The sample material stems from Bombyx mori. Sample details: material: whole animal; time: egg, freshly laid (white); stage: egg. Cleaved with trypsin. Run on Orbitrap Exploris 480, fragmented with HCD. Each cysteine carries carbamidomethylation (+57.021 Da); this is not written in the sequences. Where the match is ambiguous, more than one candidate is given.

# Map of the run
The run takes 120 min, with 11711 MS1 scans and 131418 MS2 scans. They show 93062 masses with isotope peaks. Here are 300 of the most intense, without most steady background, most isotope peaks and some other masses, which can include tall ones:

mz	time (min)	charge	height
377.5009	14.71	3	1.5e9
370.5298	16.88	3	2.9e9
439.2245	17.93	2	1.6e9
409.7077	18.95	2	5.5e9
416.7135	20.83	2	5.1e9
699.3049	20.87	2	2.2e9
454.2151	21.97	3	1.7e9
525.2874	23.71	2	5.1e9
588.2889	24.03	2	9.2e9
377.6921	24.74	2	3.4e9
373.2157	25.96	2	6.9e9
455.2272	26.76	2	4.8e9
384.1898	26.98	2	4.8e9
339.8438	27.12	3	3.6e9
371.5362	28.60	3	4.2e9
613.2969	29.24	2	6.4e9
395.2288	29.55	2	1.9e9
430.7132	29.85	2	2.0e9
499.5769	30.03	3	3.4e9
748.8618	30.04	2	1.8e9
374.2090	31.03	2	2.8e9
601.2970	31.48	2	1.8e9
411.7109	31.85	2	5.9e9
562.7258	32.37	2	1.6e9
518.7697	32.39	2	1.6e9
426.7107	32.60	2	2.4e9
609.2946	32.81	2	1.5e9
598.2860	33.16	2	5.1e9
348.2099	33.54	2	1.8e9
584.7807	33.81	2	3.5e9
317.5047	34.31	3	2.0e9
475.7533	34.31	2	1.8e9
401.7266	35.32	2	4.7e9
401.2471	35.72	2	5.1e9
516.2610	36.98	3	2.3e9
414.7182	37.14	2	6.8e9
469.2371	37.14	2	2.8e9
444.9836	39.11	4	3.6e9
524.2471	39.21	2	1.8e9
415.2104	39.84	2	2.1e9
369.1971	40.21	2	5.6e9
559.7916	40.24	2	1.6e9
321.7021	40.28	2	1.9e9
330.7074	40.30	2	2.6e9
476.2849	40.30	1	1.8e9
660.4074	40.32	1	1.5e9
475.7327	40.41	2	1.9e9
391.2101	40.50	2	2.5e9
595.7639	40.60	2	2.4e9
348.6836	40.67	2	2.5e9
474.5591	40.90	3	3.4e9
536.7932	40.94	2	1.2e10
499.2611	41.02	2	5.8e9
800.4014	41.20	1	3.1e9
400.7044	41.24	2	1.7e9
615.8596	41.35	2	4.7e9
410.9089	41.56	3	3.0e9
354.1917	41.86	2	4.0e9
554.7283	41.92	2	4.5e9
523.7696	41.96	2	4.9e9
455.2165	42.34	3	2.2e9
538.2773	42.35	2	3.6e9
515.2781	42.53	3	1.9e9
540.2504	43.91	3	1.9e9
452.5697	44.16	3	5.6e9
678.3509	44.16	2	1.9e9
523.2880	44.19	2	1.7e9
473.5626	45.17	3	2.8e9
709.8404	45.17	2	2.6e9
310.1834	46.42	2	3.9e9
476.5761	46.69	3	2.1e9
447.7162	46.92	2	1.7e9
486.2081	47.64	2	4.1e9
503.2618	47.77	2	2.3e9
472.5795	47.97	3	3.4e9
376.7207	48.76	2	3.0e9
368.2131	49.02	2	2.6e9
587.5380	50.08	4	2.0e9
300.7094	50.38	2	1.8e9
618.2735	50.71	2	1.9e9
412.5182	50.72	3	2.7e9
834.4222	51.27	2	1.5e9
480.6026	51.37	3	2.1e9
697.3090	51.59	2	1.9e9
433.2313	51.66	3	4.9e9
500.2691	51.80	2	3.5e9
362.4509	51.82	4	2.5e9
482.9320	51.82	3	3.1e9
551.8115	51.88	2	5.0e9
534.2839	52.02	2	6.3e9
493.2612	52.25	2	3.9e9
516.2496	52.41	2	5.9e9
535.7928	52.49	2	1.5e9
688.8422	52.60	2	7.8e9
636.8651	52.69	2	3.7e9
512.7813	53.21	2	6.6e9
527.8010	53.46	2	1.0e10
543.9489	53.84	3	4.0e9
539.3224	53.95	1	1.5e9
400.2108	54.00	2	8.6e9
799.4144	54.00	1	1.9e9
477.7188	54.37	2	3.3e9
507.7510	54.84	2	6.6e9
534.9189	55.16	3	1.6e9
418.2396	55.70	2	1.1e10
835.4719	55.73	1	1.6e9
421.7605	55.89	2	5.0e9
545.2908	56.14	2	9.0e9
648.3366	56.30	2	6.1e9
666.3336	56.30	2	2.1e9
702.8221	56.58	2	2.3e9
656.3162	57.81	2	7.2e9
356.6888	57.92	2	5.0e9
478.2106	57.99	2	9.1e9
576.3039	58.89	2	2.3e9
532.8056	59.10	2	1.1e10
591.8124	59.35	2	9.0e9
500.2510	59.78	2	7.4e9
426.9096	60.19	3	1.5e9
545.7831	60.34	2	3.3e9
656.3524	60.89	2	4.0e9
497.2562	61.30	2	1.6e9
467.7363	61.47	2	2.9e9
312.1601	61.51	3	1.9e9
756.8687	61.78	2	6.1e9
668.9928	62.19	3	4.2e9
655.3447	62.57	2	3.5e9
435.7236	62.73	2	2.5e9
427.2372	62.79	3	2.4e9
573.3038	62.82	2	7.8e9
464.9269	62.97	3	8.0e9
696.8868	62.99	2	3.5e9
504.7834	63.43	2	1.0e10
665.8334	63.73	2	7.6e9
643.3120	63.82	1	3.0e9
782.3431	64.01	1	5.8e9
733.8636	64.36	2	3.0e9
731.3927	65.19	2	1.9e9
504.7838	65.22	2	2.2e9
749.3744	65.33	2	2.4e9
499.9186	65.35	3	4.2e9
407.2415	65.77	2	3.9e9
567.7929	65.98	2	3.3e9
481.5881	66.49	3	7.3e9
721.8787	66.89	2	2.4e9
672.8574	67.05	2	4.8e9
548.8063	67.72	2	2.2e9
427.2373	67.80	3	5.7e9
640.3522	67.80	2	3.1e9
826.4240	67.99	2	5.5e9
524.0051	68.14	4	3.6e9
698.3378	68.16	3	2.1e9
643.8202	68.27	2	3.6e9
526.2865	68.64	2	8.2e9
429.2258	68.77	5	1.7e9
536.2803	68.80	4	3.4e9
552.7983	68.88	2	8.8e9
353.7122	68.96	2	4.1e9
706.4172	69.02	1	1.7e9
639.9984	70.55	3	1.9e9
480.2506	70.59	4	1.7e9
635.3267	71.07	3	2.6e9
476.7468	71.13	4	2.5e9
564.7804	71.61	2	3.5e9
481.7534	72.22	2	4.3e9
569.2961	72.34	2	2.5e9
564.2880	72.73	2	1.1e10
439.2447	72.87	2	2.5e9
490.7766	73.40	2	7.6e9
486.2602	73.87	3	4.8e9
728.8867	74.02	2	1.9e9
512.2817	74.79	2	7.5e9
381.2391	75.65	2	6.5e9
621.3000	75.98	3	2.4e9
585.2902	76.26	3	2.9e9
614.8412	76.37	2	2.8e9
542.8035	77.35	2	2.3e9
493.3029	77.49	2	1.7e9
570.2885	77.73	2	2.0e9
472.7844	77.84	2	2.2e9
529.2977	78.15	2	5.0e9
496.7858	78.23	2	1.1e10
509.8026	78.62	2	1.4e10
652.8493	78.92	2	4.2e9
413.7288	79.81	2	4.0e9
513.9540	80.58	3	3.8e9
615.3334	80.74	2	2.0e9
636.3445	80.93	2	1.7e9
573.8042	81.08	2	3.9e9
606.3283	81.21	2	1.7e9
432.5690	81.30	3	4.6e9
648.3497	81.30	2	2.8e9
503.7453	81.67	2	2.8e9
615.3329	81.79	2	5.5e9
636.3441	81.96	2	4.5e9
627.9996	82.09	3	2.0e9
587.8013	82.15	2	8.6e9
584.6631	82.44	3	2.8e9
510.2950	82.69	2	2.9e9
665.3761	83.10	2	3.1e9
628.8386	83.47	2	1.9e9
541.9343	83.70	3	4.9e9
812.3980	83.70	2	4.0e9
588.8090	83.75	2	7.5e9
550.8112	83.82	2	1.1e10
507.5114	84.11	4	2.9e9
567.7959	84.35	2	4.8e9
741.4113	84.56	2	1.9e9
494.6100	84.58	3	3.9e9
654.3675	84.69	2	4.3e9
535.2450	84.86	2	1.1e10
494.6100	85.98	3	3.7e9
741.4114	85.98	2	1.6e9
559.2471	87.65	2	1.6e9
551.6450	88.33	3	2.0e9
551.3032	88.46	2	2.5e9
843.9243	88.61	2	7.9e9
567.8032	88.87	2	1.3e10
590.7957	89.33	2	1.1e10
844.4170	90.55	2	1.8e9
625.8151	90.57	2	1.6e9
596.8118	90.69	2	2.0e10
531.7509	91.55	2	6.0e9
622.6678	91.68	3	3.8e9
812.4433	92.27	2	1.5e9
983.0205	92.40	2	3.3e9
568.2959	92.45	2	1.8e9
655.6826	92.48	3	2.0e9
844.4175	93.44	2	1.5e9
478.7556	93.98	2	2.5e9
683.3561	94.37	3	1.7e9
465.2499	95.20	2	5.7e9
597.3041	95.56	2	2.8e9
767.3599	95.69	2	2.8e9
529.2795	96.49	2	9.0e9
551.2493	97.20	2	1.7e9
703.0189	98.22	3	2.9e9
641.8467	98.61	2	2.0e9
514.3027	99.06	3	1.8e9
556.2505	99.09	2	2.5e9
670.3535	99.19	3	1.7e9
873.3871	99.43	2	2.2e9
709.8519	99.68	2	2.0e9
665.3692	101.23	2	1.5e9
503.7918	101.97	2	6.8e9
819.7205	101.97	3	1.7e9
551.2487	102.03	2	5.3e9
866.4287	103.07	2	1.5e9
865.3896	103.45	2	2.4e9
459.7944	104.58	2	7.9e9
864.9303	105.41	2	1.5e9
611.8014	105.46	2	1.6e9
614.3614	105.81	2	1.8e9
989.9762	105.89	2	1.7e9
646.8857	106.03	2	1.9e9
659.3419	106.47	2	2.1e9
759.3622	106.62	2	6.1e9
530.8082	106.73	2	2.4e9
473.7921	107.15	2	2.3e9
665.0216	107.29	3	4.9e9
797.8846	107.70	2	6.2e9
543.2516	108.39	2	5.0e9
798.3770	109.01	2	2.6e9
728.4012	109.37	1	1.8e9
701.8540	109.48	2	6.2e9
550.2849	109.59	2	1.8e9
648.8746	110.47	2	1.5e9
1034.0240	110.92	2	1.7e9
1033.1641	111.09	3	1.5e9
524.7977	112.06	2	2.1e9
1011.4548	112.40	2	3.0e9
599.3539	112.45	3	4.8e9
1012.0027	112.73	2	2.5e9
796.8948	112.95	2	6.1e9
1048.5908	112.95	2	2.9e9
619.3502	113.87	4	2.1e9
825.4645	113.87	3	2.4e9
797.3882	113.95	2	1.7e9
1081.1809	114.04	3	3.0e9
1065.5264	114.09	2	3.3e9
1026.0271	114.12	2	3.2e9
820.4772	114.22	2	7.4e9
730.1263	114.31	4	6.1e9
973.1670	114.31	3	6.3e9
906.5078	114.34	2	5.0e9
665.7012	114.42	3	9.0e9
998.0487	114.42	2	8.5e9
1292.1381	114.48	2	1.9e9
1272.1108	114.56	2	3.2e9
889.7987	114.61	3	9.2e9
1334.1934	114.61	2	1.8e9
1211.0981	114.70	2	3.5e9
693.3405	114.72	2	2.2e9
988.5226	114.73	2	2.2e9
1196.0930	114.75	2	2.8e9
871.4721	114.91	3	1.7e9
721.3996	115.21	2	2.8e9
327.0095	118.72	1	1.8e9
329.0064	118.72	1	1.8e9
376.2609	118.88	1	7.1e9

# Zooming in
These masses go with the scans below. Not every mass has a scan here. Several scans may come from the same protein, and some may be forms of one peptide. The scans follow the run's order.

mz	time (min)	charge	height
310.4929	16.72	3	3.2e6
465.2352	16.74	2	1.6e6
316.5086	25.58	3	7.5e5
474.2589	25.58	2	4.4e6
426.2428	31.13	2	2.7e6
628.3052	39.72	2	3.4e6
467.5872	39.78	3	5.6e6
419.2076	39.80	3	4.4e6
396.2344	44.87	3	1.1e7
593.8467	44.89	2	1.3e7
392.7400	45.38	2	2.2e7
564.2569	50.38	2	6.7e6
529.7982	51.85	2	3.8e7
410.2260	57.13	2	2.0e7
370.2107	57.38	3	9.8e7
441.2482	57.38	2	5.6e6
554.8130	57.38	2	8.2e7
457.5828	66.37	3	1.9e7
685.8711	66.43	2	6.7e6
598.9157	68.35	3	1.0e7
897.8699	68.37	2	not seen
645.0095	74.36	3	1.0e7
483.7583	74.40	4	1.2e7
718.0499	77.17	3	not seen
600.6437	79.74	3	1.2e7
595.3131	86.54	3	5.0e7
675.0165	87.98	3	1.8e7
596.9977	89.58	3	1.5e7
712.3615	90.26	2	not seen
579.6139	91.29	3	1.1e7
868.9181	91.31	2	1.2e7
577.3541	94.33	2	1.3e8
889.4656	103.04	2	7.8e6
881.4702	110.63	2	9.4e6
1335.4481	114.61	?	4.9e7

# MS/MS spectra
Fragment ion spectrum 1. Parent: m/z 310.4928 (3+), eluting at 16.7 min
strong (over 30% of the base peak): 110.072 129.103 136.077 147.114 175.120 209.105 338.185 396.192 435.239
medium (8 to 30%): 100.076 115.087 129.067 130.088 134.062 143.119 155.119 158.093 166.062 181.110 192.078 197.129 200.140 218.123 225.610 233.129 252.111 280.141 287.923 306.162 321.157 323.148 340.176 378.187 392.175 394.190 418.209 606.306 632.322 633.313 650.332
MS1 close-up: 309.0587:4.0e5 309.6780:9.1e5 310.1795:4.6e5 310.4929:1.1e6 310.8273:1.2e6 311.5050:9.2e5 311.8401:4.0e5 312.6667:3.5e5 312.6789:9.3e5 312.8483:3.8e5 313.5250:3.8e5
Ions assigned: 175.12 -> y1, 338.19 -> y2, 435.24 -> y3, 218.12 -> y3(2+), 650.33 -> y5, 280.14 -> b3, 394.19 -> b4, 158.09 -> y1-NH3, 321.16 -> y2-NH3, 418.21 -> y3-NH3, 632.32 -> y5-H2O, 115.09 -> a2, 181.11 -> int. AH-CO, 209.11 -> int. AH, 252.11 -> int. HN, 323.15 -> int. AHN, 110.07 -> imm H, 136.08 -> imm Y
Plausible peptides:
* AAHNTPYR	98%
Source protein: T-complex protein 1 subunit gamma (101744569, A0A8R1WM51)

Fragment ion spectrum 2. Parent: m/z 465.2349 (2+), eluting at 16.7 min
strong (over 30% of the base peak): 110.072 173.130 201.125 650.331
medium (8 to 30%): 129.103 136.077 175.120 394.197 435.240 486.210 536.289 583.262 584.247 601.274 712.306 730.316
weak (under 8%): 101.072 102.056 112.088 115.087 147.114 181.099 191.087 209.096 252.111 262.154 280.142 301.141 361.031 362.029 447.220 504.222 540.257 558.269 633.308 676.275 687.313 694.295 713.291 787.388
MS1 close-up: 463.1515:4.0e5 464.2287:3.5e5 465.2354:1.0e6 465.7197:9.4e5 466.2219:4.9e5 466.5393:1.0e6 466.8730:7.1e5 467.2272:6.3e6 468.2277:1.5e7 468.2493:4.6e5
The same neutral mass as scan 1, at another charge and at about the same time. Shared peaks include that scan's b3, y1, y3 and y5.
Ions assigned: 175.12 -> y1, 435.24 -> y3, 536.29 -> y4, 650.33 -> y5, 787.39 -> y6, 394.20 -> y6(2+), 280.14 -> b3, 633.31 -> y5-NH3, 115.09 -> a2, 110.07 -> imm H, 112.09 -> imm R-NH3, 136.08 -> imm Y
Plausible peptides:
* AAHNTPYR	99%
Source protein: T-complex protein 1 subunit gamma (101744569, A0A8R1WM51)

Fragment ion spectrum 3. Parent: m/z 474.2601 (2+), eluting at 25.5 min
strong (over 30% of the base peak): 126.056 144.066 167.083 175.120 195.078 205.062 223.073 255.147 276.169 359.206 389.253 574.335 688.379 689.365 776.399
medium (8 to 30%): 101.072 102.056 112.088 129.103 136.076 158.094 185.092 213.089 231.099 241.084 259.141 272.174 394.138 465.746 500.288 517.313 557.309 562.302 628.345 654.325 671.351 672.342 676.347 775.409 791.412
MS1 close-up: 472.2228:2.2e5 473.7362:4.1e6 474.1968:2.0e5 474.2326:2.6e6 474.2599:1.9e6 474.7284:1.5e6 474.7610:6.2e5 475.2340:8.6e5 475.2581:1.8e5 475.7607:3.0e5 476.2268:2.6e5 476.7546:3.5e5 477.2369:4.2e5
Ions assigned: 175.12 -> y1, 272.17 -> y2, 628.35 -> y5, 791.41 -> y6, 562.30 -> b4, 676.35 -> b5, 158.09 -> y1-NH3, 255.15 -> y2-NH3, 465.75 -> precursor-NH3(2+), 102.06 -> imm E, 112.09 -> imm R-NH3, 136.08 -> imm Y
Plausible peptides:
* RYIENPR	99%
Source protein: T-complex protein 1 subunit gamma (101744569, A0A8R1WM51)

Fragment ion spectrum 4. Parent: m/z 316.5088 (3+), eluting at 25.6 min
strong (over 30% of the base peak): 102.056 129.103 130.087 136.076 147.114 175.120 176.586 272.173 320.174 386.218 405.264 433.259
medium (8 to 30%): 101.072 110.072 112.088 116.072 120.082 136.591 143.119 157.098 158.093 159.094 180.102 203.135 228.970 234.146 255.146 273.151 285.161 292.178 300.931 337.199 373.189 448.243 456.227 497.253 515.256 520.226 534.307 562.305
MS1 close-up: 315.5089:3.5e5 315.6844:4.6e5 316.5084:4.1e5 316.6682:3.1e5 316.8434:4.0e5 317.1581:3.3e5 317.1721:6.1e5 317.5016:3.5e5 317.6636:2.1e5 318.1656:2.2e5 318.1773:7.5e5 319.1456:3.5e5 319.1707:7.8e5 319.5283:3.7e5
The same neutral mass as scan 3, at another charge and at about the same time. The peaks in common include scan 3's b4, y1 and y2.
Ions assigned: 175.12 -> y1, 272.17 -> y2, 136.59 -> y2(2+), 386.22 -> y3, 515.26 -> y4, 320.17 -> b2, 433.26 -> b3, 562.31 -> b4, 158.09 -> y1-NH3, 255.15 -> y2-NH3, 497.25 -> y4-H2O, 292.18 -> a2, 405.26 -> a3, 534.31 -> a4, 102.06 -> imm E, 112.09 -> imm R-NH3, 136.08 -> imm Y
Plausible peptides:
* RYIENPR	98%
Source protein: T-complex protein 1 subunit gamma (101744569, A0A8R1WM51)

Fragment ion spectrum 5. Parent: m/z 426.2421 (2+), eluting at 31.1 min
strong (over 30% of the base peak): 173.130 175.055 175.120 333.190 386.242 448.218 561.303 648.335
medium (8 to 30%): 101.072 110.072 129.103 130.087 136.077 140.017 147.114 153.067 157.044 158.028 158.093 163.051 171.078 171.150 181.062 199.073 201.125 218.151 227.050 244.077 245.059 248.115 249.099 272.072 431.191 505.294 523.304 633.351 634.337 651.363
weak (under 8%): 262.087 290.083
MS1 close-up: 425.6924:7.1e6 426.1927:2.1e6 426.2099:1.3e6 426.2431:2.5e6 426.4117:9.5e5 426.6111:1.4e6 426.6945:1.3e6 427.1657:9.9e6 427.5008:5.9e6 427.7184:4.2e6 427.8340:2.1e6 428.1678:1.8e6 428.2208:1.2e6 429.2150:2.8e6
Ions assigned: 147.11 -> y1, 218.15 -> y2, 386.24 -> y4, 523.30 -> y5, 651.36 -> y6, 201.13 -> b2, 634.34 -> b6, 129.10 -> y1-H2O, 130.09 -> y1-NH3, 173.13 -> a2, 101.07 -> imm Q, 110.07 -> imm H
Plausible peptides:
* TVQHPAAK	99%
Source protein: T-complex protein 1 subunit gamma (101744569, A0A8R1WM51)

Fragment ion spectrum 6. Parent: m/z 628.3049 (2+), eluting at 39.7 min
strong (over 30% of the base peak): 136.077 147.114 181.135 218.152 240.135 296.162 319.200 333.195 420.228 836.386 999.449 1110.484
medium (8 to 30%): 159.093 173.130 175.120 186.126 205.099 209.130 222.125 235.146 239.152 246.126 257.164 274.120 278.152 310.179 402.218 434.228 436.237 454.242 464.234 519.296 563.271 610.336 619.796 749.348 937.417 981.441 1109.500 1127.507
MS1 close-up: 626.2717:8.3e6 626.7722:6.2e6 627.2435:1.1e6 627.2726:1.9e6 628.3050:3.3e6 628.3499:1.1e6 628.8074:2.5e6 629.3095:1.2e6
Ions assigned: 147.11 -> y1, 218.15 -> y2, 319.20 -> y3, 434.23 -> y4, 563.27 -> y5, 749.35 -> y6, 836.39 -> y7, 999.45 -> y8, 1127.51 -> y9, 257.16 -> b2, 420.23 -> b3, 937.42 -> b7, 1109.50 -> b9, 981.44 -> y8-H2O, 1110.48 -> y9-NH3, 239.15 -> b2-H2O, 240.14 -> b2-NH3, 402.22 -> b3-H2O, 619.80 -> precursor-NH3(2+), 246.13 -> int. SW-CO, 274.12 -> int. SW, 136.08 -> imm Y, 159.09 -> imm W
Plausible peptides:
* KQYSWEDTAK	99%
Source protein: Cytochrome b5 (100127129, Q2F5S4)

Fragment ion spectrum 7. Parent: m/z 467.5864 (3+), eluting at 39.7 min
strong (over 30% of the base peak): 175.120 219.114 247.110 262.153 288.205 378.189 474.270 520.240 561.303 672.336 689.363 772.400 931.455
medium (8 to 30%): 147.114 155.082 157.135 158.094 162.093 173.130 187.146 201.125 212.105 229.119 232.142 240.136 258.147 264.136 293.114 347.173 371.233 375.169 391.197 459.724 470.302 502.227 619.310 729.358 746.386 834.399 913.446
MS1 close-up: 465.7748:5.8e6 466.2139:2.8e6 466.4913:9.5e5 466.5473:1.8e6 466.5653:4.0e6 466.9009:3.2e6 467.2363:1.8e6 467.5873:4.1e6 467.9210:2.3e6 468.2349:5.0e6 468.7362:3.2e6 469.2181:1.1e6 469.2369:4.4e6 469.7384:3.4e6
Ions assigned: 175.12 -> y1, 262.15 -> y2, 391.20 -> y3, 520.24 -> y4, 619.31 -> y5, 834.40 -> y8, 931.46 -> y9, 229.12 -> b2, 470.30 -> b4, 158.09 -> y1-NH3, 502.23 -> y4-H2O, 913.45 -> y9-H2O, 561.30 -> b11-H2O(2+), 201.13 -> a2, 155.08 -> int. PG, 212.11 -> int. PGG, 240.14 -> int. EK-H2O, 258.15 -> int. EK, 371.23 -> int. EKI
Plausible peptides:
* VEKIPGGTVEESR	99%
Source protein: T-complex protein 1 subunit gamma (101744569, A0A8R1WM51)

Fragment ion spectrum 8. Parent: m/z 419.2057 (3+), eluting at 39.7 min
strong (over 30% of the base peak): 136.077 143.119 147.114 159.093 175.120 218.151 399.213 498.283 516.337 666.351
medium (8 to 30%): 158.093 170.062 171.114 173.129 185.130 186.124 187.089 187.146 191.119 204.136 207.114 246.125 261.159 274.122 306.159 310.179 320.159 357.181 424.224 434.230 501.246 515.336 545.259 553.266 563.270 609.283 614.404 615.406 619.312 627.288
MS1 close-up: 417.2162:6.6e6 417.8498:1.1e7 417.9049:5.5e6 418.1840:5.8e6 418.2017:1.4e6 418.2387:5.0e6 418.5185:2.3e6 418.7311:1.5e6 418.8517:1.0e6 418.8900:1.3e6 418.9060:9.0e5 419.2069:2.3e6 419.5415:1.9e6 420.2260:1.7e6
Same neutral mass as scan 6, in a different charge state and at about the same time. Recurring here: that scan's y1, y2, y4 and y5.
Ions assigned: 147.11 -> y1, 218.15 -> y2, 434.23 -> y4, 563.27 -> y5, 545.26 -> y5-H2O, 136.08 -> imm Y, 159.09 -> imm W
Plausible peptides:
* KQYSWEDTAK	90%
Source protein: Cytochrome b5 (100127129, Q2F5S4)

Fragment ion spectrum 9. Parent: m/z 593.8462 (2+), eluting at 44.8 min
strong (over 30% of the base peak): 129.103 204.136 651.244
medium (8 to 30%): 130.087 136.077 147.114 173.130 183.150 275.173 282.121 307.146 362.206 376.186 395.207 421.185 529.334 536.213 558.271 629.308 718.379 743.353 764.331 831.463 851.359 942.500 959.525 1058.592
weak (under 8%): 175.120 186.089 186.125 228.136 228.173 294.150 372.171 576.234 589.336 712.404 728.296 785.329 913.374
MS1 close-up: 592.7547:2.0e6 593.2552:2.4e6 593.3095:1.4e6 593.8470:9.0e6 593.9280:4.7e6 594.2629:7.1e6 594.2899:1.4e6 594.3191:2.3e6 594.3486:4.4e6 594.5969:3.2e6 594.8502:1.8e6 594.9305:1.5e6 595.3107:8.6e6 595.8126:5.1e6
Ions assigned: 147.11 -> y1, 204.14 -> y2, 275.17 -> y3, 362.21 -> y4, 589.34 -> y6, 718.38 -> y7, 831.46 -> y8, 959.53 -> y9, 1058.59 -> y10, 228.17 -> b2, 712.40 -> b6, 129.10 -> y1-H2O, 130.09 -> y1-NH3, 186.13 -> y2-H2O, 942.50 -> y9-NH3
Plausible peptides:
* KVQLENISAGK	99%
Source protein: T-complex protein 1 subunit gamma (101744569, A0A8R1WM51)
Another precursor seems to contribute: SGHLYANADSIDDNCK, charge 3, m/z 593.93; its peaks: 282.12 -> b3, 307.15 -> y2, 395.21 -> b4, 536.21 -> y4, 558.27 -> b5, 629.31 -> b6, 651.24 -> y5, 743.35 -> b7, 764.33 -> y6, 851.36 -> y7

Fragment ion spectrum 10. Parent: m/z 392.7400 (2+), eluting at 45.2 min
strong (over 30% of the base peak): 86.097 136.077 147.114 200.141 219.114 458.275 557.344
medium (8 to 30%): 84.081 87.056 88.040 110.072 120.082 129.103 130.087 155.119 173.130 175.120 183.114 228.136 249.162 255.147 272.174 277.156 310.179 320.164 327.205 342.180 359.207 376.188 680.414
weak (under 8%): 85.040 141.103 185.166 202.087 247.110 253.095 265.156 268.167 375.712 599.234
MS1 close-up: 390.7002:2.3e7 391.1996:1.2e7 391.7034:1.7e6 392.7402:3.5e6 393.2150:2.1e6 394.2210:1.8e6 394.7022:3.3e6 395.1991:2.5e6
Ions assigned: 175.12 -> y1, 272.17 -> y2, 359.21 -> y3, 458.28 -> y4, 557.34 -> y5, 228.14 -> b2, 327.21 -> b3, 255.15 -> y2-NH3, 342.18 -> y3-NH3, 310.18 -> b3-NH3, 87.06 -> a1, 200.14 -> a2, 86.10 -> imm L/I
Plausible peptides:
* NLVVSPR	99%
Source protein: T-complex protein 1 subunit gamma (101744569, A0A8R1WM51)

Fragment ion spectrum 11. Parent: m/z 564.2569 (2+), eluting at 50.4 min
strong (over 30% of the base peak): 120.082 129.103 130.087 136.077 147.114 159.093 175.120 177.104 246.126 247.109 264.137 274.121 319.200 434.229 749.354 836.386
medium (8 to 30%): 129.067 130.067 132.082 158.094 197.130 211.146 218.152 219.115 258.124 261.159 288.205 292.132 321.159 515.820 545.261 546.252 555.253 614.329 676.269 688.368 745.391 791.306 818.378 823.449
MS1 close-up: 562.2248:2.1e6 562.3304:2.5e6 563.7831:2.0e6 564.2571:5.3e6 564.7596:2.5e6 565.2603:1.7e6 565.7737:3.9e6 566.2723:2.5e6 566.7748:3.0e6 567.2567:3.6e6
Compared with scan 6, the neutral mass is about 128.10 Da lighter. Shared peaks include that scan's y1, y2, y3, y4, y6 and y7. Shifted by that mass: scan 6's b3 to 292.13 (b2 here).
Ions assigned: 147.11 -> y1, 218.15 -> y2, 319.20 -> y3, 434.23 -> y4, 749.35 -> y6, 836.39 -> y7, 292.13 -> b2, 129.10 -> y1-H2O, 130.09 -> y1-NH3, 545.26 -> y5-H2O, 818.38 -> y7-H2O, 274.12 -> b2-H2O, 791.31 -> b6-H2O, 264.14 -> a2, 555.25 -> precursor-H2O(2+), 136.08 -> imm Y, 159.09 -> imm W
Plausible peptides:
* QYSWEDTAK	99%
Source protein: Cytochrome b5 (100127129, Q2F5S4)

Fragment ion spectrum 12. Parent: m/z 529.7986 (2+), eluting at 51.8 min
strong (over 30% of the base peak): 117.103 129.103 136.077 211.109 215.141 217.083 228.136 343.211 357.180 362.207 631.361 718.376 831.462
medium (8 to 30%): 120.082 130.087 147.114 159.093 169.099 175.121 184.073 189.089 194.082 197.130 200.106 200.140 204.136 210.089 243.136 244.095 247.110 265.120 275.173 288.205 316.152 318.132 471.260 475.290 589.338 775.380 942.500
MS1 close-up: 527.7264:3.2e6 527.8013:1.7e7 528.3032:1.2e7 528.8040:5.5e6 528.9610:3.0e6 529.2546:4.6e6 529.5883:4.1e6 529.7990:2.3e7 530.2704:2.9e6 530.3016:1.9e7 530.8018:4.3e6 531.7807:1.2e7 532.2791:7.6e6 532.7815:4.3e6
Against scan 9, this peptide measures about 128.10 Da lighter. The peaks in common include scan 9's y1, y2, y3, y4, y6, y7 and y8.
Ions assigned: 147.11 -> y1, 204.14 -> y2, 275.17 -> y3, 362.21 -> y4, 475.29 -> y5, 589.34 -> y6, 718.38 -> y7, 831.46 -> y8, 228.14 -> b2, 129.10 -> y1-H2O, 130.09 -> y1-NH3, 942.50 -> y9-NH3, 471.26 -> y9-H2O(2+), 211.11 -> b2-NH3, 200.14 -> a2, 215.14 -> int. LE-CO, 243.14 -> int. LE, 244.10 -> int. EN, 357.18 -> int. LEN
Plausible peptides:
* VQLENISAGK	99%
Source protein: T-complex protein 1 subunit gamma (101744569, A0A8R1WM51)

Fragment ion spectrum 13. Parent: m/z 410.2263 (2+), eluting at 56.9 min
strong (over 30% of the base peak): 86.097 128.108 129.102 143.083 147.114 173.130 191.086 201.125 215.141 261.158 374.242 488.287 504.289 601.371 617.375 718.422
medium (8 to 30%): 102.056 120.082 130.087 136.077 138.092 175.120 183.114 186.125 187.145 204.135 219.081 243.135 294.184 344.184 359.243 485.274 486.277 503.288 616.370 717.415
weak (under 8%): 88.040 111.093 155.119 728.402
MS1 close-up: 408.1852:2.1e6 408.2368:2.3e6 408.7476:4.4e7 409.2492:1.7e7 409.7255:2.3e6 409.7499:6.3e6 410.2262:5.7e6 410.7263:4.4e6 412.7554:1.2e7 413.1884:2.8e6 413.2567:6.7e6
Ions assigned: 175.12 -> y1, 359.24 -> y3, 488.29 -> y4, 601.37 -> y5, 219.08 -> b2, 191.09 -> a2, 86.10 -> imm L/I, 102.06 -> imm E
Plausible peptides:
* SMIEIAR	98%
Source protein: T-complex protein 1 subunit gamma (101744569, A0A8R1WM51)

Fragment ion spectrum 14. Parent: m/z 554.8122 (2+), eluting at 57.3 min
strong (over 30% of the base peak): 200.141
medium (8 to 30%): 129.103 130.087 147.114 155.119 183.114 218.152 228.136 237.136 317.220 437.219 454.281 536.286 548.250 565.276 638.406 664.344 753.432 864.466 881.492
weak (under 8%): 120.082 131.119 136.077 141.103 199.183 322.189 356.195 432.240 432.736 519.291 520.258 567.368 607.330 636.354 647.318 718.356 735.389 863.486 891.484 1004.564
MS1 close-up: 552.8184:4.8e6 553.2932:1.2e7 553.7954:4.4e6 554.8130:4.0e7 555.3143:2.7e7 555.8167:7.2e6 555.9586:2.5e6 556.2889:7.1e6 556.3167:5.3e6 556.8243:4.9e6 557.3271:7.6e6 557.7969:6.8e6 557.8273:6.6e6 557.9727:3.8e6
Ions assigned: 147.11 -> y1, 218.15 -> y2, 317.22 -> y3, 454.28 -> y4, 567.37 -> y5, 638.41 -> y6, 753.43 -> y7, 881.49 -> y8, 228.14 -> b2, 356.20 -> b3, 891.48 -> b8, 129.10 -> y1-H2O, 130.09 -> y1-NH3, 863.49 -> y8-H2O, 864.47 -> y8-NH3, 432.24 -> y8-H2O(2+), 432.74 -> y8-NH3(2+), 200.14 -> a2, 237.14 -> int. HV, 322.19 -> int. ALH, 437.22 -> int. DALH
Plausible peptides:
* NLQDALHVAK	99%
Source protein: T-complex protein 1 subunit gamma (101744569, A0A8R1WM51)

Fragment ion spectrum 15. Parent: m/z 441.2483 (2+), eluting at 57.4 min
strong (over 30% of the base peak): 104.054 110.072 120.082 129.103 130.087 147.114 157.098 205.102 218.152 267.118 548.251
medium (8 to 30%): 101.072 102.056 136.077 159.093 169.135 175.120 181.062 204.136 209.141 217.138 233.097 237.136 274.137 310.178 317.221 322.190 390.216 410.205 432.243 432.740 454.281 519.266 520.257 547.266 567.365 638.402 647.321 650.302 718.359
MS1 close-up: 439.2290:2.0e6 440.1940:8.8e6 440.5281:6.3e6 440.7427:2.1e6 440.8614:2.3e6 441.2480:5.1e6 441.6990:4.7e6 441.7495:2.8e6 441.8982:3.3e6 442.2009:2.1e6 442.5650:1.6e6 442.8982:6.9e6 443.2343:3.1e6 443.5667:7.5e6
Relative to scan 14, this peptide measures about 227.13 Da lighter. The two peak together, so the shorter may have broken off the longer in the ion source. The peaks in common include that scan's y1, y2, y3, y4, y5 and y6.
Ions assigned: 147.11 -> y1, 218.15 -> y2, 317.22 -> y3, 454.28 -> y4, 567.37 -> y5, 638.40 -> y6, 129.10 -> y1-H2O, 130.09 -> y1-NH3, 410.21 -> b4-H2O, 547.27 -> b5-H2O, 548.25 -> b5-NH3, 274.14 -> b5-H2O(2+), 647.32 -> b6-NH3, 718.36 -> b7-NH3, 101.07 -> a1, 432.24 -> precursor-H2O(2+), 432.74 -> precursor-NH3(2+), 209.14 -> int. HV-CO, 237.14 -> int. HV, 322.19 -> int. ALH, 110.07 -> imm H
Plausible peptides:
* QDALHVAK	99%
Source protein: T-complex protein 1 subunit gamma (101744569, A0A8R1WM51)

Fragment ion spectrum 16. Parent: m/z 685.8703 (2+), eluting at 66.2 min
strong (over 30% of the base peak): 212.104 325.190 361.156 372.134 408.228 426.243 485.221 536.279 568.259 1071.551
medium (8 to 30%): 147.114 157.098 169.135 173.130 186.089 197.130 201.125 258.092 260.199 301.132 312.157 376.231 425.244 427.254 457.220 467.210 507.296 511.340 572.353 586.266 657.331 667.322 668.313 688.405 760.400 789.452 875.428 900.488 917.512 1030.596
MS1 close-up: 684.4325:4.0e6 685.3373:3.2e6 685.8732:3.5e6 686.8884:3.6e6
Ions assigned: 147.11 -> y1, 760.40 -> y6, 875.43 -> y7, 1071.55 -> y9, 536.28 -> y9(2+), 201.13 -> b2, 173.13 -> a2
Plausible peptides:
* ISVPVDLNDRDK	90%
Source protein: T-complex protein 1 subunit gamma (101744569, A0A8R1WM51)
Another precursor seems to contribute: GVGQIQTGLSNAVK, charge 2, m/z 686.39; its peaks: 157.10 -> b2, 688.41 -> y7, 789.45 -> y8, 917.51 -> y9, 1030.60 -> y10

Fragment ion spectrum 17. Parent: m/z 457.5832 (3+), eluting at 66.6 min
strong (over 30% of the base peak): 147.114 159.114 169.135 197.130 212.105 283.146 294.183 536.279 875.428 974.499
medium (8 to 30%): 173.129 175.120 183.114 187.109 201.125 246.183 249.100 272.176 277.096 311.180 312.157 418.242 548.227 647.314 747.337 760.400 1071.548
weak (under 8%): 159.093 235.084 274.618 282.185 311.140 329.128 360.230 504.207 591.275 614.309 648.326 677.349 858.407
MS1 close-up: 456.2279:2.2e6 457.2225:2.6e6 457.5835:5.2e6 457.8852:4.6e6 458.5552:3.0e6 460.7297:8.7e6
The same neutral mass as scan 16, in a different charge state and at about the same time. Recurring here: that scan's b2, y1, y6, y7, y9 and y9(2+).
Ions assigned: 147.11 -> y1, 418.24 -> y3, 647.31 -> y5, 760.40 -> y6, 875.43 -> y7, 974.50 -> y8, 1071.55 -> y9, 536.28 -> y9(2+), 201.13 -> b2, 858.41 -> y7-NH3, 183.11 -> b2-H2O, 282.19 -> b3-H2O, 173.13 -> a2, 159.11 -> int. SV-CO, 169.14 -> int. VP-CO, 187.11 -> int. SV, 197.13 -> int. VP, 312.16 -> int. PVD
Plausible peptides:
* ISVPVDLNDRDK	99%
Source protein: T-complex protein 1 subunit gamma (101744569, A0A8R1WM51)

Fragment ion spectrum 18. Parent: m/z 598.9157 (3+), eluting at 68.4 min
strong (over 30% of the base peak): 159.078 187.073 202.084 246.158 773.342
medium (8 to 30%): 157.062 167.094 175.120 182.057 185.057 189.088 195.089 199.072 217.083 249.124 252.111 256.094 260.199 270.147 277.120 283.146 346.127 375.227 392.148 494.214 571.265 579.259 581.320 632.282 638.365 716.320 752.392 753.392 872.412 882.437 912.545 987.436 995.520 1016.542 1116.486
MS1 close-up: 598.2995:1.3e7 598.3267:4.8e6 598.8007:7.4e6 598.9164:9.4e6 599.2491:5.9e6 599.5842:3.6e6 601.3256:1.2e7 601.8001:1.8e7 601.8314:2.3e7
Ions assigned: 175.12 -> y1, 246.16 -> y2, 579.26 -> y5, 716.32 -> y6, 773.34 -> y7, 872.41 -> y8, 987.44 -> y9, 1116.49 -> y10, 632.28 -> y11(2+), 187.07 -> b2, 256.09 -> b3-H2O, 159.08 -> a2, 167.09 -> int. GH-CO, 189.09 -> int. SE-CO, 195.09 -> int. GH, 199.07 -> int. SE-H2O, 217.08 -> int. SE, 249.12 -> int. EF-CO, 277.12 -> int. EF, 346.13 -> int. SEE, 392.15 -> int. FED
Plausible peptides:
* DASEEFEDVGHSMDAR	99%
Source protein: Cytochrome b5 (100127129, Q2F5S4)

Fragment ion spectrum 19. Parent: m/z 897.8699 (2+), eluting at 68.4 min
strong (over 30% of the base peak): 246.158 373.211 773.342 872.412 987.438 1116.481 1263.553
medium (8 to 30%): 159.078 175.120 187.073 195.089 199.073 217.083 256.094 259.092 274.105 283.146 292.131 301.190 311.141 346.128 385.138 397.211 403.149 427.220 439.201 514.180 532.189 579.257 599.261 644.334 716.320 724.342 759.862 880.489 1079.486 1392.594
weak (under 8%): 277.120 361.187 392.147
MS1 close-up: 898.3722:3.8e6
Same neutral mass as scan 18, at another charge and at about the same time. The peaks in common include scan 18's y1, y2, y5, y6, y7, y8, y9 and y10.
Ions assigned: 175.12 -> y1, 246.16 -> y2, 361.19 -> y3, 579.26 -> y5, 716.32 -> y6, 773.34 -> y7, 872.41 -> y8, 987.44 -> y9, 1116.48 -> y10, 1263.55 -> y11, 1392.59 -> y12, 187.07 -> b2, 274.11 -> b3, 403.15 -> b4, 532.19 -> b5, 256.09 -> b3-H2O, 385.14 -> b4-H2O, 514.18 -> b5-H2O, 159.08 -> a2, 195.09 -> int. GH, 199.07 -> int. SE-H2O, 217.08 -> int. SE, 259.09 -> int. EE, 277.12 -> int. EF, 346.13 -> int. SEE, 392.15 -> int. FED
Plausible peptides:
* DASEEFEDVGHSMDAR	99%
Source protein: Cytochrome b5 (100127129, Q2F5S4)

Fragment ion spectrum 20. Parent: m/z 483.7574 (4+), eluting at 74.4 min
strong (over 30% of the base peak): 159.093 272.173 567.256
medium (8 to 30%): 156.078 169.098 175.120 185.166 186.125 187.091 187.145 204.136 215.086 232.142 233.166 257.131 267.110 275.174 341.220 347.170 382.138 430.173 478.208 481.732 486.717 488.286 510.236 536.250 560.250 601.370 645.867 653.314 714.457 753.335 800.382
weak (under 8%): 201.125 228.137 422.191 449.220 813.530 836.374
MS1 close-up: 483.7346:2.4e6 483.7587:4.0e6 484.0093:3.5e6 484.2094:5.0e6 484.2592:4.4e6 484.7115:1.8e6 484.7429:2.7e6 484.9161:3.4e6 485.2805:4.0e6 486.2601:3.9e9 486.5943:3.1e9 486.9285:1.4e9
Ions assigned: 204.14 -> y2, 275.17 -> y3, 488.29 -> y5, 601.37 -> y6, 714.46 -> y7, 813.53 -> y8, 645.87 -> y13(2+), 560.25 -> b10(2+), 186.13 -> y2-H2O, 233.17 -> a2, 228.14 -> int. VAG, 341.22 -> int. LIN, 382.14 -> int. DEH, 478.21 -> int. PGGHE
Plausible peptides:
* FLDEHPGGHEVLINVAGK	90%
Source protein: Cytochrome b5 (100127129, Q2F5S4)

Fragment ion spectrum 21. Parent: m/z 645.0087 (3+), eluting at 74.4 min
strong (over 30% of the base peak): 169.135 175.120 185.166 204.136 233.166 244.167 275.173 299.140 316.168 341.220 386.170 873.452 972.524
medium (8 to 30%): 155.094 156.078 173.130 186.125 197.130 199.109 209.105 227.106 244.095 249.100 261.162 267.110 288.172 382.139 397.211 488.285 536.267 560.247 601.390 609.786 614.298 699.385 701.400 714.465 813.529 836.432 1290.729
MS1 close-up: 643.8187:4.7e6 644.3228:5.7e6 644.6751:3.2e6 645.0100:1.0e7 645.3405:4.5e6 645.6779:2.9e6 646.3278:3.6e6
Ions assigned: 204.14 -> y2, 275.17 -> y3, 488.29 -> y5, 813.53 -> y8, 1290.73 -> y13, 836.43 -> y16(2+), 261.16 -> b2, 560.25 -> b10(2+), 609.79 -> b11(2+), 186.13 -> y2-H2O, 233.17 -> a2, 341.22 -> int. LIN, 382.14 -> int. DEH
Plausible peptides:
* FLDEHPGGHEVLINVAGK picked at isotope +1	90%
Source protein: Cytochrome b5 (100127129, Q2F5S4)

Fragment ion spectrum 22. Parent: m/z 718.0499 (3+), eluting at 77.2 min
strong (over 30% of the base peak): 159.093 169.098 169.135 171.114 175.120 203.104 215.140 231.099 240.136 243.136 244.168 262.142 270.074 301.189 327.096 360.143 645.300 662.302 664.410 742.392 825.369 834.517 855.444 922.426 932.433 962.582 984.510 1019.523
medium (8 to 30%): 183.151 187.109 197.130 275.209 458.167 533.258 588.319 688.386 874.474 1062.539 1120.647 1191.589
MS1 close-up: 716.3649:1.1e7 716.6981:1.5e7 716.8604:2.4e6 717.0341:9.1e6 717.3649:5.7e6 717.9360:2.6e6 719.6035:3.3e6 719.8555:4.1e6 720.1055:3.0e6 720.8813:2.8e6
Ions assigned: 275.21 -> y2, 664.41 -> y5, 834.52 -> y7, 962.58 -> y9, 1120.65 -> y11, 231.10 -> b2, 360.14 -> b3, 932.43 -> b8, 203.10 -> a2
Plausible peptides:
* TEELKESDVGTGAGLFEIKK picked at isotope +1	90%
Source protein: T-complex protein 1 subunit gamma (101744569, A0A8R1WM51)

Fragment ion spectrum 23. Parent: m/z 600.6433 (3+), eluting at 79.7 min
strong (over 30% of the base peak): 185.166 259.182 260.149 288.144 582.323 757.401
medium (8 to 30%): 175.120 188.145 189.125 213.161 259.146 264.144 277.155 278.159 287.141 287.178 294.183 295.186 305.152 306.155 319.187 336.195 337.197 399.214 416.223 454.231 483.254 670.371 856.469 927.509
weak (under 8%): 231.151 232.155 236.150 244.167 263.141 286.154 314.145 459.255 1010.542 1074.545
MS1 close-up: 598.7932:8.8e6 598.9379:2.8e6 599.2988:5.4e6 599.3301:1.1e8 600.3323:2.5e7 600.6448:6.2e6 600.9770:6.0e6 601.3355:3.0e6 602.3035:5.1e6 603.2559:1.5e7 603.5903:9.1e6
Ions assigned: 175.12 -> y1, 399.21 -> y3, 670.37 -> y6, 757.40 -> y7, 856.47 -> y8, 927.51 -> y9, 1074.55 -> y10, 213.16 -> b2, 1010.54 -> y10-CH4SO, 185.17 -> a2
Plausible peptides:
* LVAGGGAAEM[+15.9949]AVSSALSHR	90%
Source protein: T-complex protein 1 subunit gamma (101744569, A0A8R1WM51)

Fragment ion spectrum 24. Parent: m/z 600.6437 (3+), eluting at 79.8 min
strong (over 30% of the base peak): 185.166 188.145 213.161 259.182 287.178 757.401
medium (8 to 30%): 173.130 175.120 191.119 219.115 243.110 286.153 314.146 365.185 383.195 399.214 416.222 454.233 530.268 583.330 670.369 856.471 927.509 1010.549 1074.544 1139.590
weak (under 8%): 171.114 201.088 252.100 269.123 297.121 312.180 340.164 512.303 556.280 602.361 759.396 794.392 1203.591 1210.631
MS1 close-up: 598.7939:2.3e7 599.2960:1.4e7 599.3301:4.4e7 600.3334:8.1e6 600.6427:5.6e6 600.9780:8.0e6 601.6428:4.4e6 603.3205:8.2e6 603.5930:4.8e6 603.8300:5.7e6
Same precursor as scan 23 and at about the same time. Shared peaks include that scan's b2, y1, y3, y6, y7, y8, y9 and y10.
Ions assigned: 175.12 -> y1, 312.18 -> y2, 399.21 -> y3, 512.30 -> y4, 670.37 -> y6, 757.40 -> y7, 856.47 -> y8, 927.51 -> y9, 1074.54 -> y10, 1203.59 -> y11, 794.39 -> y17(2+), 213.16 -> b2, 1010.55 -> y10-CH4SO, 1139.59 -> y11-CH4SO, 1210.63 -> y12-CH4SO, 185.17 -> a2, 171.11 -> int. VA, 201.09 -> int. AE, 243.11 -> int. AGGG
Plausible peptides:
* LVAGGGAAEM[+15.9949]AVSSALSHR	99%
Source protein: T-complex protein 1 subunit gamma (101744569, A0A8R1WM51)

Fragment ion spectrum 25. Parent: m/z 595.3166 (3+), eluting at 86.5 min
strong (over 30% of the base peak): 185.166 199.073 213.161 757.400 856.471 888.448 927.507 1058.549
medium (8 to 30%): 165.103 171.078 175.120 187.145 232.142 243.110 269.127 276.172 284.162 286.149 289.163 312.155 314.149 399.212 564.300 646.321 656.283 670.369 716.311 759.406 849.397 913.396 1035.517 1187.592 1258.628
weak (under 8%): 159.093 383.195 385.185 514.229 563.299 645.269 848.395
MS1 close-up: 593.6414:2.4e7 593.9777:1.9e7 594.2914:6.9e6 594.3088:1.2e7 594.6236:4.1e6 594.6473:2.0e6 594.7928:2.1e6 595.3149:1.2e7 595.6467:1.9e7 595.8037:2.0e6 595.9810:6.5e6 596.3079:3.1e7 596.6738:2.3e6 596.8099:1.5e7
Relative to scan 23, the neutral mass is about 15.98 Da lighter. The peaks in common include that scan's b2, y1, y3, y6, y7, y8 and y9. Shifted by that mass: scan 23's y10 to 1058.55.
Ions assigned: 175.12 -> y1, 399.21 -> y3, 670.37 -> y6, 757.40 -> y7, 856.47 -> y8, 927.51 -> y9, 1058.55 -> y10, 1187.59 -> y11, 1258.63 -> y12, 213.16 -> b2, 185.17 -> a2, 243.11 -> int. AGGG
Plausible peptides:
* LVAGGGAAEMAVSSALSHR	90%
Source protein: T-complex protein 1 subunit gamma (101744569, A0A8R1WM51)

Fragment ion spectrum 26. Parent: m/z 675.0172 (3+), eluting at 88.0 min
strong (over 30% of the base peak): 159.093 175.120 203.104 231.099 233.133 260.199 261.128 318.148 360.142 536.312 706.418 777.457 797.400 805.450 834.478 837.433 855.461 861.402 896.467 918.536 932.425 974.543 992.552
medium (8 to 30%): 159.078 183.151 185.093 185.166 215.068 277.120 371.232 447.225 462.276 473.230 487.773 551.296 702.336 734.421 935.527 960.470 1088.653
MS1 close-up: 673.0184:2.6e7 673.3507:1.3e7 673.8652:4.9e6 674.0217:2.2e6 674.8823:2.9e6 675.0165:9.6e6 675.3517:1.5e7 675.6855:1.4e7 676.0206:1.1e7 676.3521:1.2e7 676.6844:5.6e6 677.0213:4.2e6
Ions assigned: 260.20 -> y2, 536.31 -> y4, 706.42 -> y6, 777.46 -> y7, 834.48 -> y8, 935.53 -> y9, 992.55 -> y10, 231.10 -> b2, 360.14 -> b3, 473.23 -> b4, 932.43 -> b8, 371.23 -> y3-H2O, 974.54 -> y10-H2O, 487.77 -> y10-H2O(2+), 203.10 -> a2, 159.08 -> int. GT, 277.12 -> int. FE, 447.23 -> int. GLFE
Plausible peptides:
* TEELKESDVGTGAGLFEIK	99%
Source protein: T-complex protein 1 subunit gamma (101744569, A0A8R1WM51)

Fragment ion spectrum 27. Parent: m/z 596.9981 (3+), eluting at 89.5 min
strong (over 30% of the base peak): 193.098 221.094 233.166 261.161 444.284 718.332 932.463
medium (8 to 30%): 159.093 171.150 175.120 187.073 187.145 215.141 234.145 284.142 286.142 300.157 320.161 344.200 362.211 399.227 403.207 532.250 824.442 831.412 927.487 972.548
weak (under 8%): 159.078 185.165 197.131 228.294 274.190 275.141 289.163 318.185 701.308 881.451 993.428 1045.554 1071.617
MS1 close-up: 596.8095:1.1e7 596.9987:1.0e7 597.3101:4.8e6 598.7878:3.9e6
Ions assigned: 234.15 -> y2, 444.28 -> y4, 972.55 -> y9, 1071.62 -> y10, 221.09 -> b2, 320.16 -> b3, 932.46 -> b9, 193.10 -> a2, 286.14 -> int. VGE, 300.16 -> int. GEL, 399.23 -> int. VGEL
Plausible peptides:
* GYVVGELVDADKVPISK	90%
Source protein: Cytochrome b5 (100127129, Q2F5S4)
Another precursor seems to contribute: FITLWENNR, charge 2, m/z 596.81; its peaks: 175.12 -> y1, 261.16 -> b2, 289.16 -> y2, 362.21 -> b3, 403.21 -> y3, 532.25 -> y4, 718.33 -> y5, 831.41 -> y6, 1045.55 -> y8

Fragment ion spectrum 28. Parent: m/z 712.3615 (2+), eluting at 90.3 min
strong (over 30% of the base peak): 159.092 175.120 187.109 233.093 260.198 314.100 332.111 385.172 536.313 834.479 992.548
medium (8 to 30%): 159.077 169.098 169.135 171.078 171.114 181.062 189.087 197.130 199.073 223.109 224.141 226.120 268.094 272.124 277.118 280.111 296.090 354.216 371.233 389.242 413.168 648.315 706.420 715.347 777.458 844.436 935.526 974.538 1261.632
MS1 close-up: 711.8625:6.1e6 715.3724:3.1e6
Ions assigned: 260.20 -> y2, 389.24 -> y3, 536.31 -> y4, 706.42 -> y6, 777.46 -> y7, 834.48 -> y8, 935.53 -> y9, 992.55 -> y10, 332.11 -> b3, 371.23 -> y3-H2O, 974.54 -> y10-H2O, 199.07 -> b2-H2O, 314.10 -> b3-H2O, 413.17 -> b4-H2O, 189.09 -> a2, 159.08 -> int. GT, 171.11 -> int. GL, 272.12 -> int. DVG, 277.12 -> int. FE
Plausible peptides:
* ESDVGTGAGLFEIK picked at isotope +1	99%
Source protein: T-complex protein 1 subunit gamma (101744569, A0A8R1WM51)

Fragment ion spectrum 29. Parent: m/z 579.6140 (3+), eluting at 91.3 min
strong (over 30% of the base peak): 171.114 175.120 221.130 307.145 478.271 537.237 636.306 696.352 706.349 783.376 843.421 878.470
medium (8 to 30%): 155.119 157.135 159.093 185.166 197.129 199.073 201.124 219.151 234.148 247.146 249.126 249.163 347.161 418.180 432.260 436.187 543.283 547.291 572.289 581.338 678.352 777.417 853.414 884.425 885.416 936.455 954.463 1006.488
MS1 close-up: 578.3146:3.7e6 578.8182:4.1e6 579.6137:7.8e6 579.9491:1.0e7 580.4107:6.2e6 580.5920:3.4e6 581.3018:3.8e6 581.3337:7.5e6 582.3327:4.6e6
Ions assigned: 307.15 -> y2, 436.19 -> y3, 537.24 -> y4, 636.31 -> y5, 783.38 -> y6, 884.43 -> y7, 543.28 -> b5, 706.35 -> b6, 853.41 -> b7, 954.46 -> b8, 418.18 -> y3-H2O, 936.46 -> b8-H2O, 678.35 -> a6, 171.11 -> int. IG, 201.12 -> int. VT, 219.15 -> int. FV-CO, 221.13 -> int. FT-CO, 247.15 -> int. FV, 249.13 -> int. FT
Plausible peptides:
* KIGDEYFTFVTECK	99%
Source protein: T-complex protein 1 subunit gamma (101744569, A0A8R1WM51)

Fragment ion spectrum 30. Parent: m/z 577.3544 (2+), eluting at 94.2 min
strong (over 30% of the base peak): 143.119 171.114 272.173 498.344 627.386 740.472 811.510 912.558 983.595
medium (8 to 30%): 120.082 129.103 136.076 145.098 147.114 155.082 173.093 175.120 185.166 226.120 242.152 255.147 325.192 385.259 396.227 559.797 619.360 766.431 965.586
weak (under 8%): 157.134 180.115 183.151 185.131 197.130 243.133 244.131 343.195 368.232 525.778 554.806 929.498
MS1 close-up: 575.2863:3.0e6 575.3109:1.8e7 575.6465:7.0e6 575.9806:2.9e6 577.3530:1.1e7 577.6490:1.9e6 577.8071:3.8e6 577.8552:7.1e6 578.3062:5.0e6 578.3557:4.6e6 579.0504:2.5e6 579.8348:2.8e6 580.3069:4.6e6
Ions assigned: 175.12 -> y1, 272.17 -> y2, 385.26 -> y3, 498.34 -> y4, 627.39 -> y5, 740.47 -> y6, 811.51 -> y7, 912.56 -> y8, 983.60 -> y9, 171.11 -> b2, 242.15 -> b3, 255.15 -> y2-NH3, 368.23 -> y3-NH3, 965.59 -> y9-H2O, 325.19 -> b4-H2O, 396.23 -> b5-H2O, 143.12 -> a2, 145.10 -> int. AT-CO, 155.08 -> int. AT-H2O, 157.13 -> int. AL-CO, 173.09 -> int. AT, 185.13 -> int. AL, 226.12 -> int. ATA-H2O, 243.13 -> int. LE, 244.13 -> int. ATA
Plausible peptides:
* AVATALEIIPR	99%
Source protein: T-complex protein 1 subunit gamma (101744569, A0A8R1WM51)

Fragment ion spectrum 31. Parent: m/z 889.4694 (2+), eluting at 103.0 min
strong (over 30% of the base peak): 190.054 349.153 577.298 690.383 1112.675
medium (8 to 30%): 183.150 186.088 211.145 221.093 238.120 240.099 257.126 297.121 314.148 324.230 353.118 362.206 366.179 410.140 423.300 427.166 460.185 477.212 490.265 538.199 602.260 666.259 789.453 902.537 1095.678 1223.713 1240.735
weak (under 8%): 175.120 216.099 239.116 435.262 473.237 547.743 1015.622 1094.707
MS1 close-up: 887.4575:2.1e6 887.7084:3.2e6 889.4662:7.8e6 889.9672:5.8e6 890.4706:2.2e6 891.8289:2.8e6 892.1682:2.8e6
Ions assigned: 362.21 -> y3, 490.27 -> y4, 577.30 -> y5, 690.38 -> y6, 789.45 -> y7, 902.54 -> y8, 1015.62 -> y9, 1112.68 -> y10, 1240.74 -> y11, 190.05 -> b1, 353.12 -> b2, 410.14 -> b3, 538.20 -> b4, 666.26 -> b5, 473.24 -> y4-NH3, 1223.71 -> y11-NH3, 602.26 -> b5-CH4SO, 183.15 -> int. PI-CO, 186.09 -> int. GQ, 211.15 -> int. PI, 216.10 -> int. SQ, 221.09 -> int. YG, 257.13 -> int. QQ, 314.15 -> int. GQQ, 324.23 -> int. PIL, 349.15 -> int. YGQ, 423.30 -> int. PILV, 477.21 -> int. YGQQ
Plausible peptides:
* [+42.0106]-M[+15.9949]YGQQPILVLSQNTK	99%
Source protein: T-complex protein 1 subunit gamma (101744569, A0A8R1WM51)

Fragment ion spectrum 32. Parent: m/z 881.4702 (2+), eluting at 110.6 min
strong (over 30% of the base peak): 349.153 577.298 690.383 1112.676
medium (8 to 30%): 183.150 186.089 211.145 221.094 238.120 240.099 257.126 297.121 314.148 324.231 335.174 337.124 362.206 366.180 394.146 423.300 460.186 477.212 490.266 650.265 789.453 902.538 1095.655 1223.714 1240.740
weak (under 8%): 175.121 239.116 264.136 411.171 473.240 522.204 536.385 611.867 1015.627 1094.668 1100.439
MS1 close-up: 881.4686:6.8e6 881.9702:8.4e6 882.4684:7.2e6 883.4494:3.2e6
Relative to scan 31, the neutral mass is about 16.00 Da lighter. The peaks in common include scan 31's y4, y5, y6, y7, y8, y9, y10 and y11. Moved by the same mass: scan 31's b2 to 337.12, b3 to 394.15, b4 to 522.20, b5 to 650.27.
Ions assigned: 362.21 -> y3, 490.27 -> y4, 577.30 -> y5, 690.38 -> y6, 789.45 -> y7, 902.54 -> y8, 1015.63 -> y9, 1112.68 -> y10, 1240.74 -> y11, 337.12 -> b2, 394.15 -> b3, 522.20 -> b4, 650.27 -> b5, 473.24 -> y4-NH3, 1094.67 -> y10-H2O, 1095.66 -> y10-NH3, 1223.71 -> y11-NH3, 611.87 -> y11-H2O(2+), 183.15 -> int. PI-CO, 186.09 -> int. GQ, 211.15 -> int. PI, 221.09 -> int. YG, 257.13 -> int. QQ, 314.15 -> int. GQQ, 324.23 -> int. PIL, 349.15 -> int. YGQ, 423.30 -> int. PILV, 477.21 -> int. YGQQ, 536.39 -> int. PILVL
Plausible peptides:
* [+42.0106]-MYGQQPILVLSQNTK	99%
Source protein: T-complex protein 1 subunit gamma (101744569, A0A8R1WM51)

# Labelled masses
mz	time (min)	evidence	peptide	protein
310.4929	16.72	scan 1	AAHNTPYR	T-complex protein 1 subunit gamma (A0A8R1WM51)
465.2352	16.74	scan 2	AAHNTPYR	T-complex protein 1 subunit gamma (A0A8R1WM51)
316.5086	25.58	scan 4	RYIENPR	T-complex protein 1 subunit gamma (A0A8R1WM51)
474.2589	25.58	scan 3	RYIENPR	T-complex protein 1 subunit gamma (A0A8R1WM51)
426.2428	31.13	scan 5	TVQHPAAK	T-complex protein 1 subunit gamma (A0A8R1WM51)
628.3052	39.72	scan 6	KQYSWEDTAK	Cytochrome b5 (Q2F5S4)
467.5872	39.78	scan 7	VEKIPGGTVEESR	T-complex protein 1 subunit gamma (A0A8R1WM51)
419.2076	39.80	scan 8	KQYSWEDTAK	Cytochrome b5 (Q2F5S4)
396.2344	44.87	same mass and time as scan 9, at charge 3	KVQLENISAGK	T-complex protein 1 subunit gamma (A0A8R1WM51)
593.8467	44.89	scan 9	KVQLENISAGK	T-complex protein 1 subunit gamma (A0A8R1WM51)
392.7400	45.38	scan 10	NLVVSPR	T-complex protein 1 subunit gamma (A0A8R1WM51)
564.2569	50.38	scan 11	QYSWEDTAK	Cytochrome b5 (Q2F5S4)
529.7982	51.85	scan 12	VQLENISAGK	T-complex protein 1 subunit gamma (A0A8R1WM51)
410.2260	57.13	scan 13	SMIEIAR	T-complex protein 1 subunit gamma (A0A8R1WM51)
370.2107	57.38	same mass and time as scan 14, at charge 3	NLQDALHVAK	T-complex protein 1 subunit gamma (A0A8R1WM51)
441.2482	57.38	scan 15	QDALHVAK	T-complex protein 1 subunit gamma (A0A8R1WM51)
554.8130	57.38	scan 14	NLQDALHVAK	T-complex protein 1 subunit gamma (A0A8R1WM51)
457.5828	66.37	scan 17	ISVPVDLNDRDK	T-complex protein 1 subunit gamma (A0A8R1WM51)
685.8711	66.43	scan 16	ISVPVDLNDRDK	T-complex protein 1 subunit gamma (A0A8R1WM51)
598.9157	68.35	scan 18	DASEEFEDVGHSMDAR	Cytochrome b5 (Q2F5S4)
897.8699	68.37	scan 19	DASEEFEDVGHSMDAR	Cytochrome b5 (Q2F5S4)
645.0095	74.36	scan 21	FLDEHPGGHEVLINVAGK picked at isotope +1	Cytochrome b5 (Q2F5S4)
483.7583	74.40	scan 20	FLDEHPGGHEVLINVAGK	Cytochrome b5 (Q2F5S4)
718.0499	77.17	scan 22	TEELKESDVGTGAGLFEIKK picked at isotope +1	T-complex protein 1 subunit gamma (A0A8R1WM51)
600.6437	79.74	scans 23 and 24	LVAGGGAAEM[+15.9949]AVSSALSHR	T-complex protein 1 subunit gamma (A0A8R1WM51)
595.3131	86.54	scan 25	LVAGGGAAEMAVSSALSHR	T-complex protein 1 subunit gamma (A0A8R1WM51)
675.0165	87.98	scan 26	TEELKESDVGTGAGLFEIK	T-complex protein 1 subunit gamma (A0A8R1WM51)
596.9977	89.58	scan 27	GYVVGELVDADKVPISK	Cytochrome b5 (Q2F5S4)
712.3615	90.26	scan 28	ESDVGTGAGLFEIK picked at isotope +1	T-complex protein 1 subunit gamma (A0A8R1WM51)
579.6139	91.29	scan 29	KIGDEYFTFVTECK	T-complex protein 1 subunit gamma (A0A8R1WM51)
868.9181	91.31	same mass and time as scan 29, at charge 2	KIGDEYFTFVTECK	T-complex protein 1 subunit gamma (A0A8R1WM51)
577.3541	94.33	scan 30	AVATALEIIPR	T-complex protein 1 subunit gamma (A0A8R1WM51)
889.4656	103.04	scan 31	[+42.0106]-M[+15.9949]YGQQPILVLSQNTK	T-complex protein 1 subunit gamma (A0A8R1WM51)
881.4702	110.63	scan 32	[+42.0106]-MYGQQPILVLSQNTK	T-complex protein 1 subunit gamma (A0A8R1WM51)
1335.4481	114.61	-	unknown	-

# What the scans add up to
- Scans 1, 2, 3, 4, 5, 7, 9, 10, 12, 13, 14, 15, 16, 17, 22, 23, 24, 25, 26, 28, 29, 30, 31 and 32: 18 peptides of T-complex protein 1 subunit gamma (101744569, A0A8R1WM51). These scans cover residues 1-15, 21-31, 71-85, 141-152, 202-214, 232-238, 336-368 and 391-445 of its 540 residues.
- Scans 6, 8, 11, 18, 19, 20, 21 and 27: 5 peptides of Cytochrome b5 (100127129, Q2F5S4). These scans cover residues 36-69 and 74-100 of its 131 residues.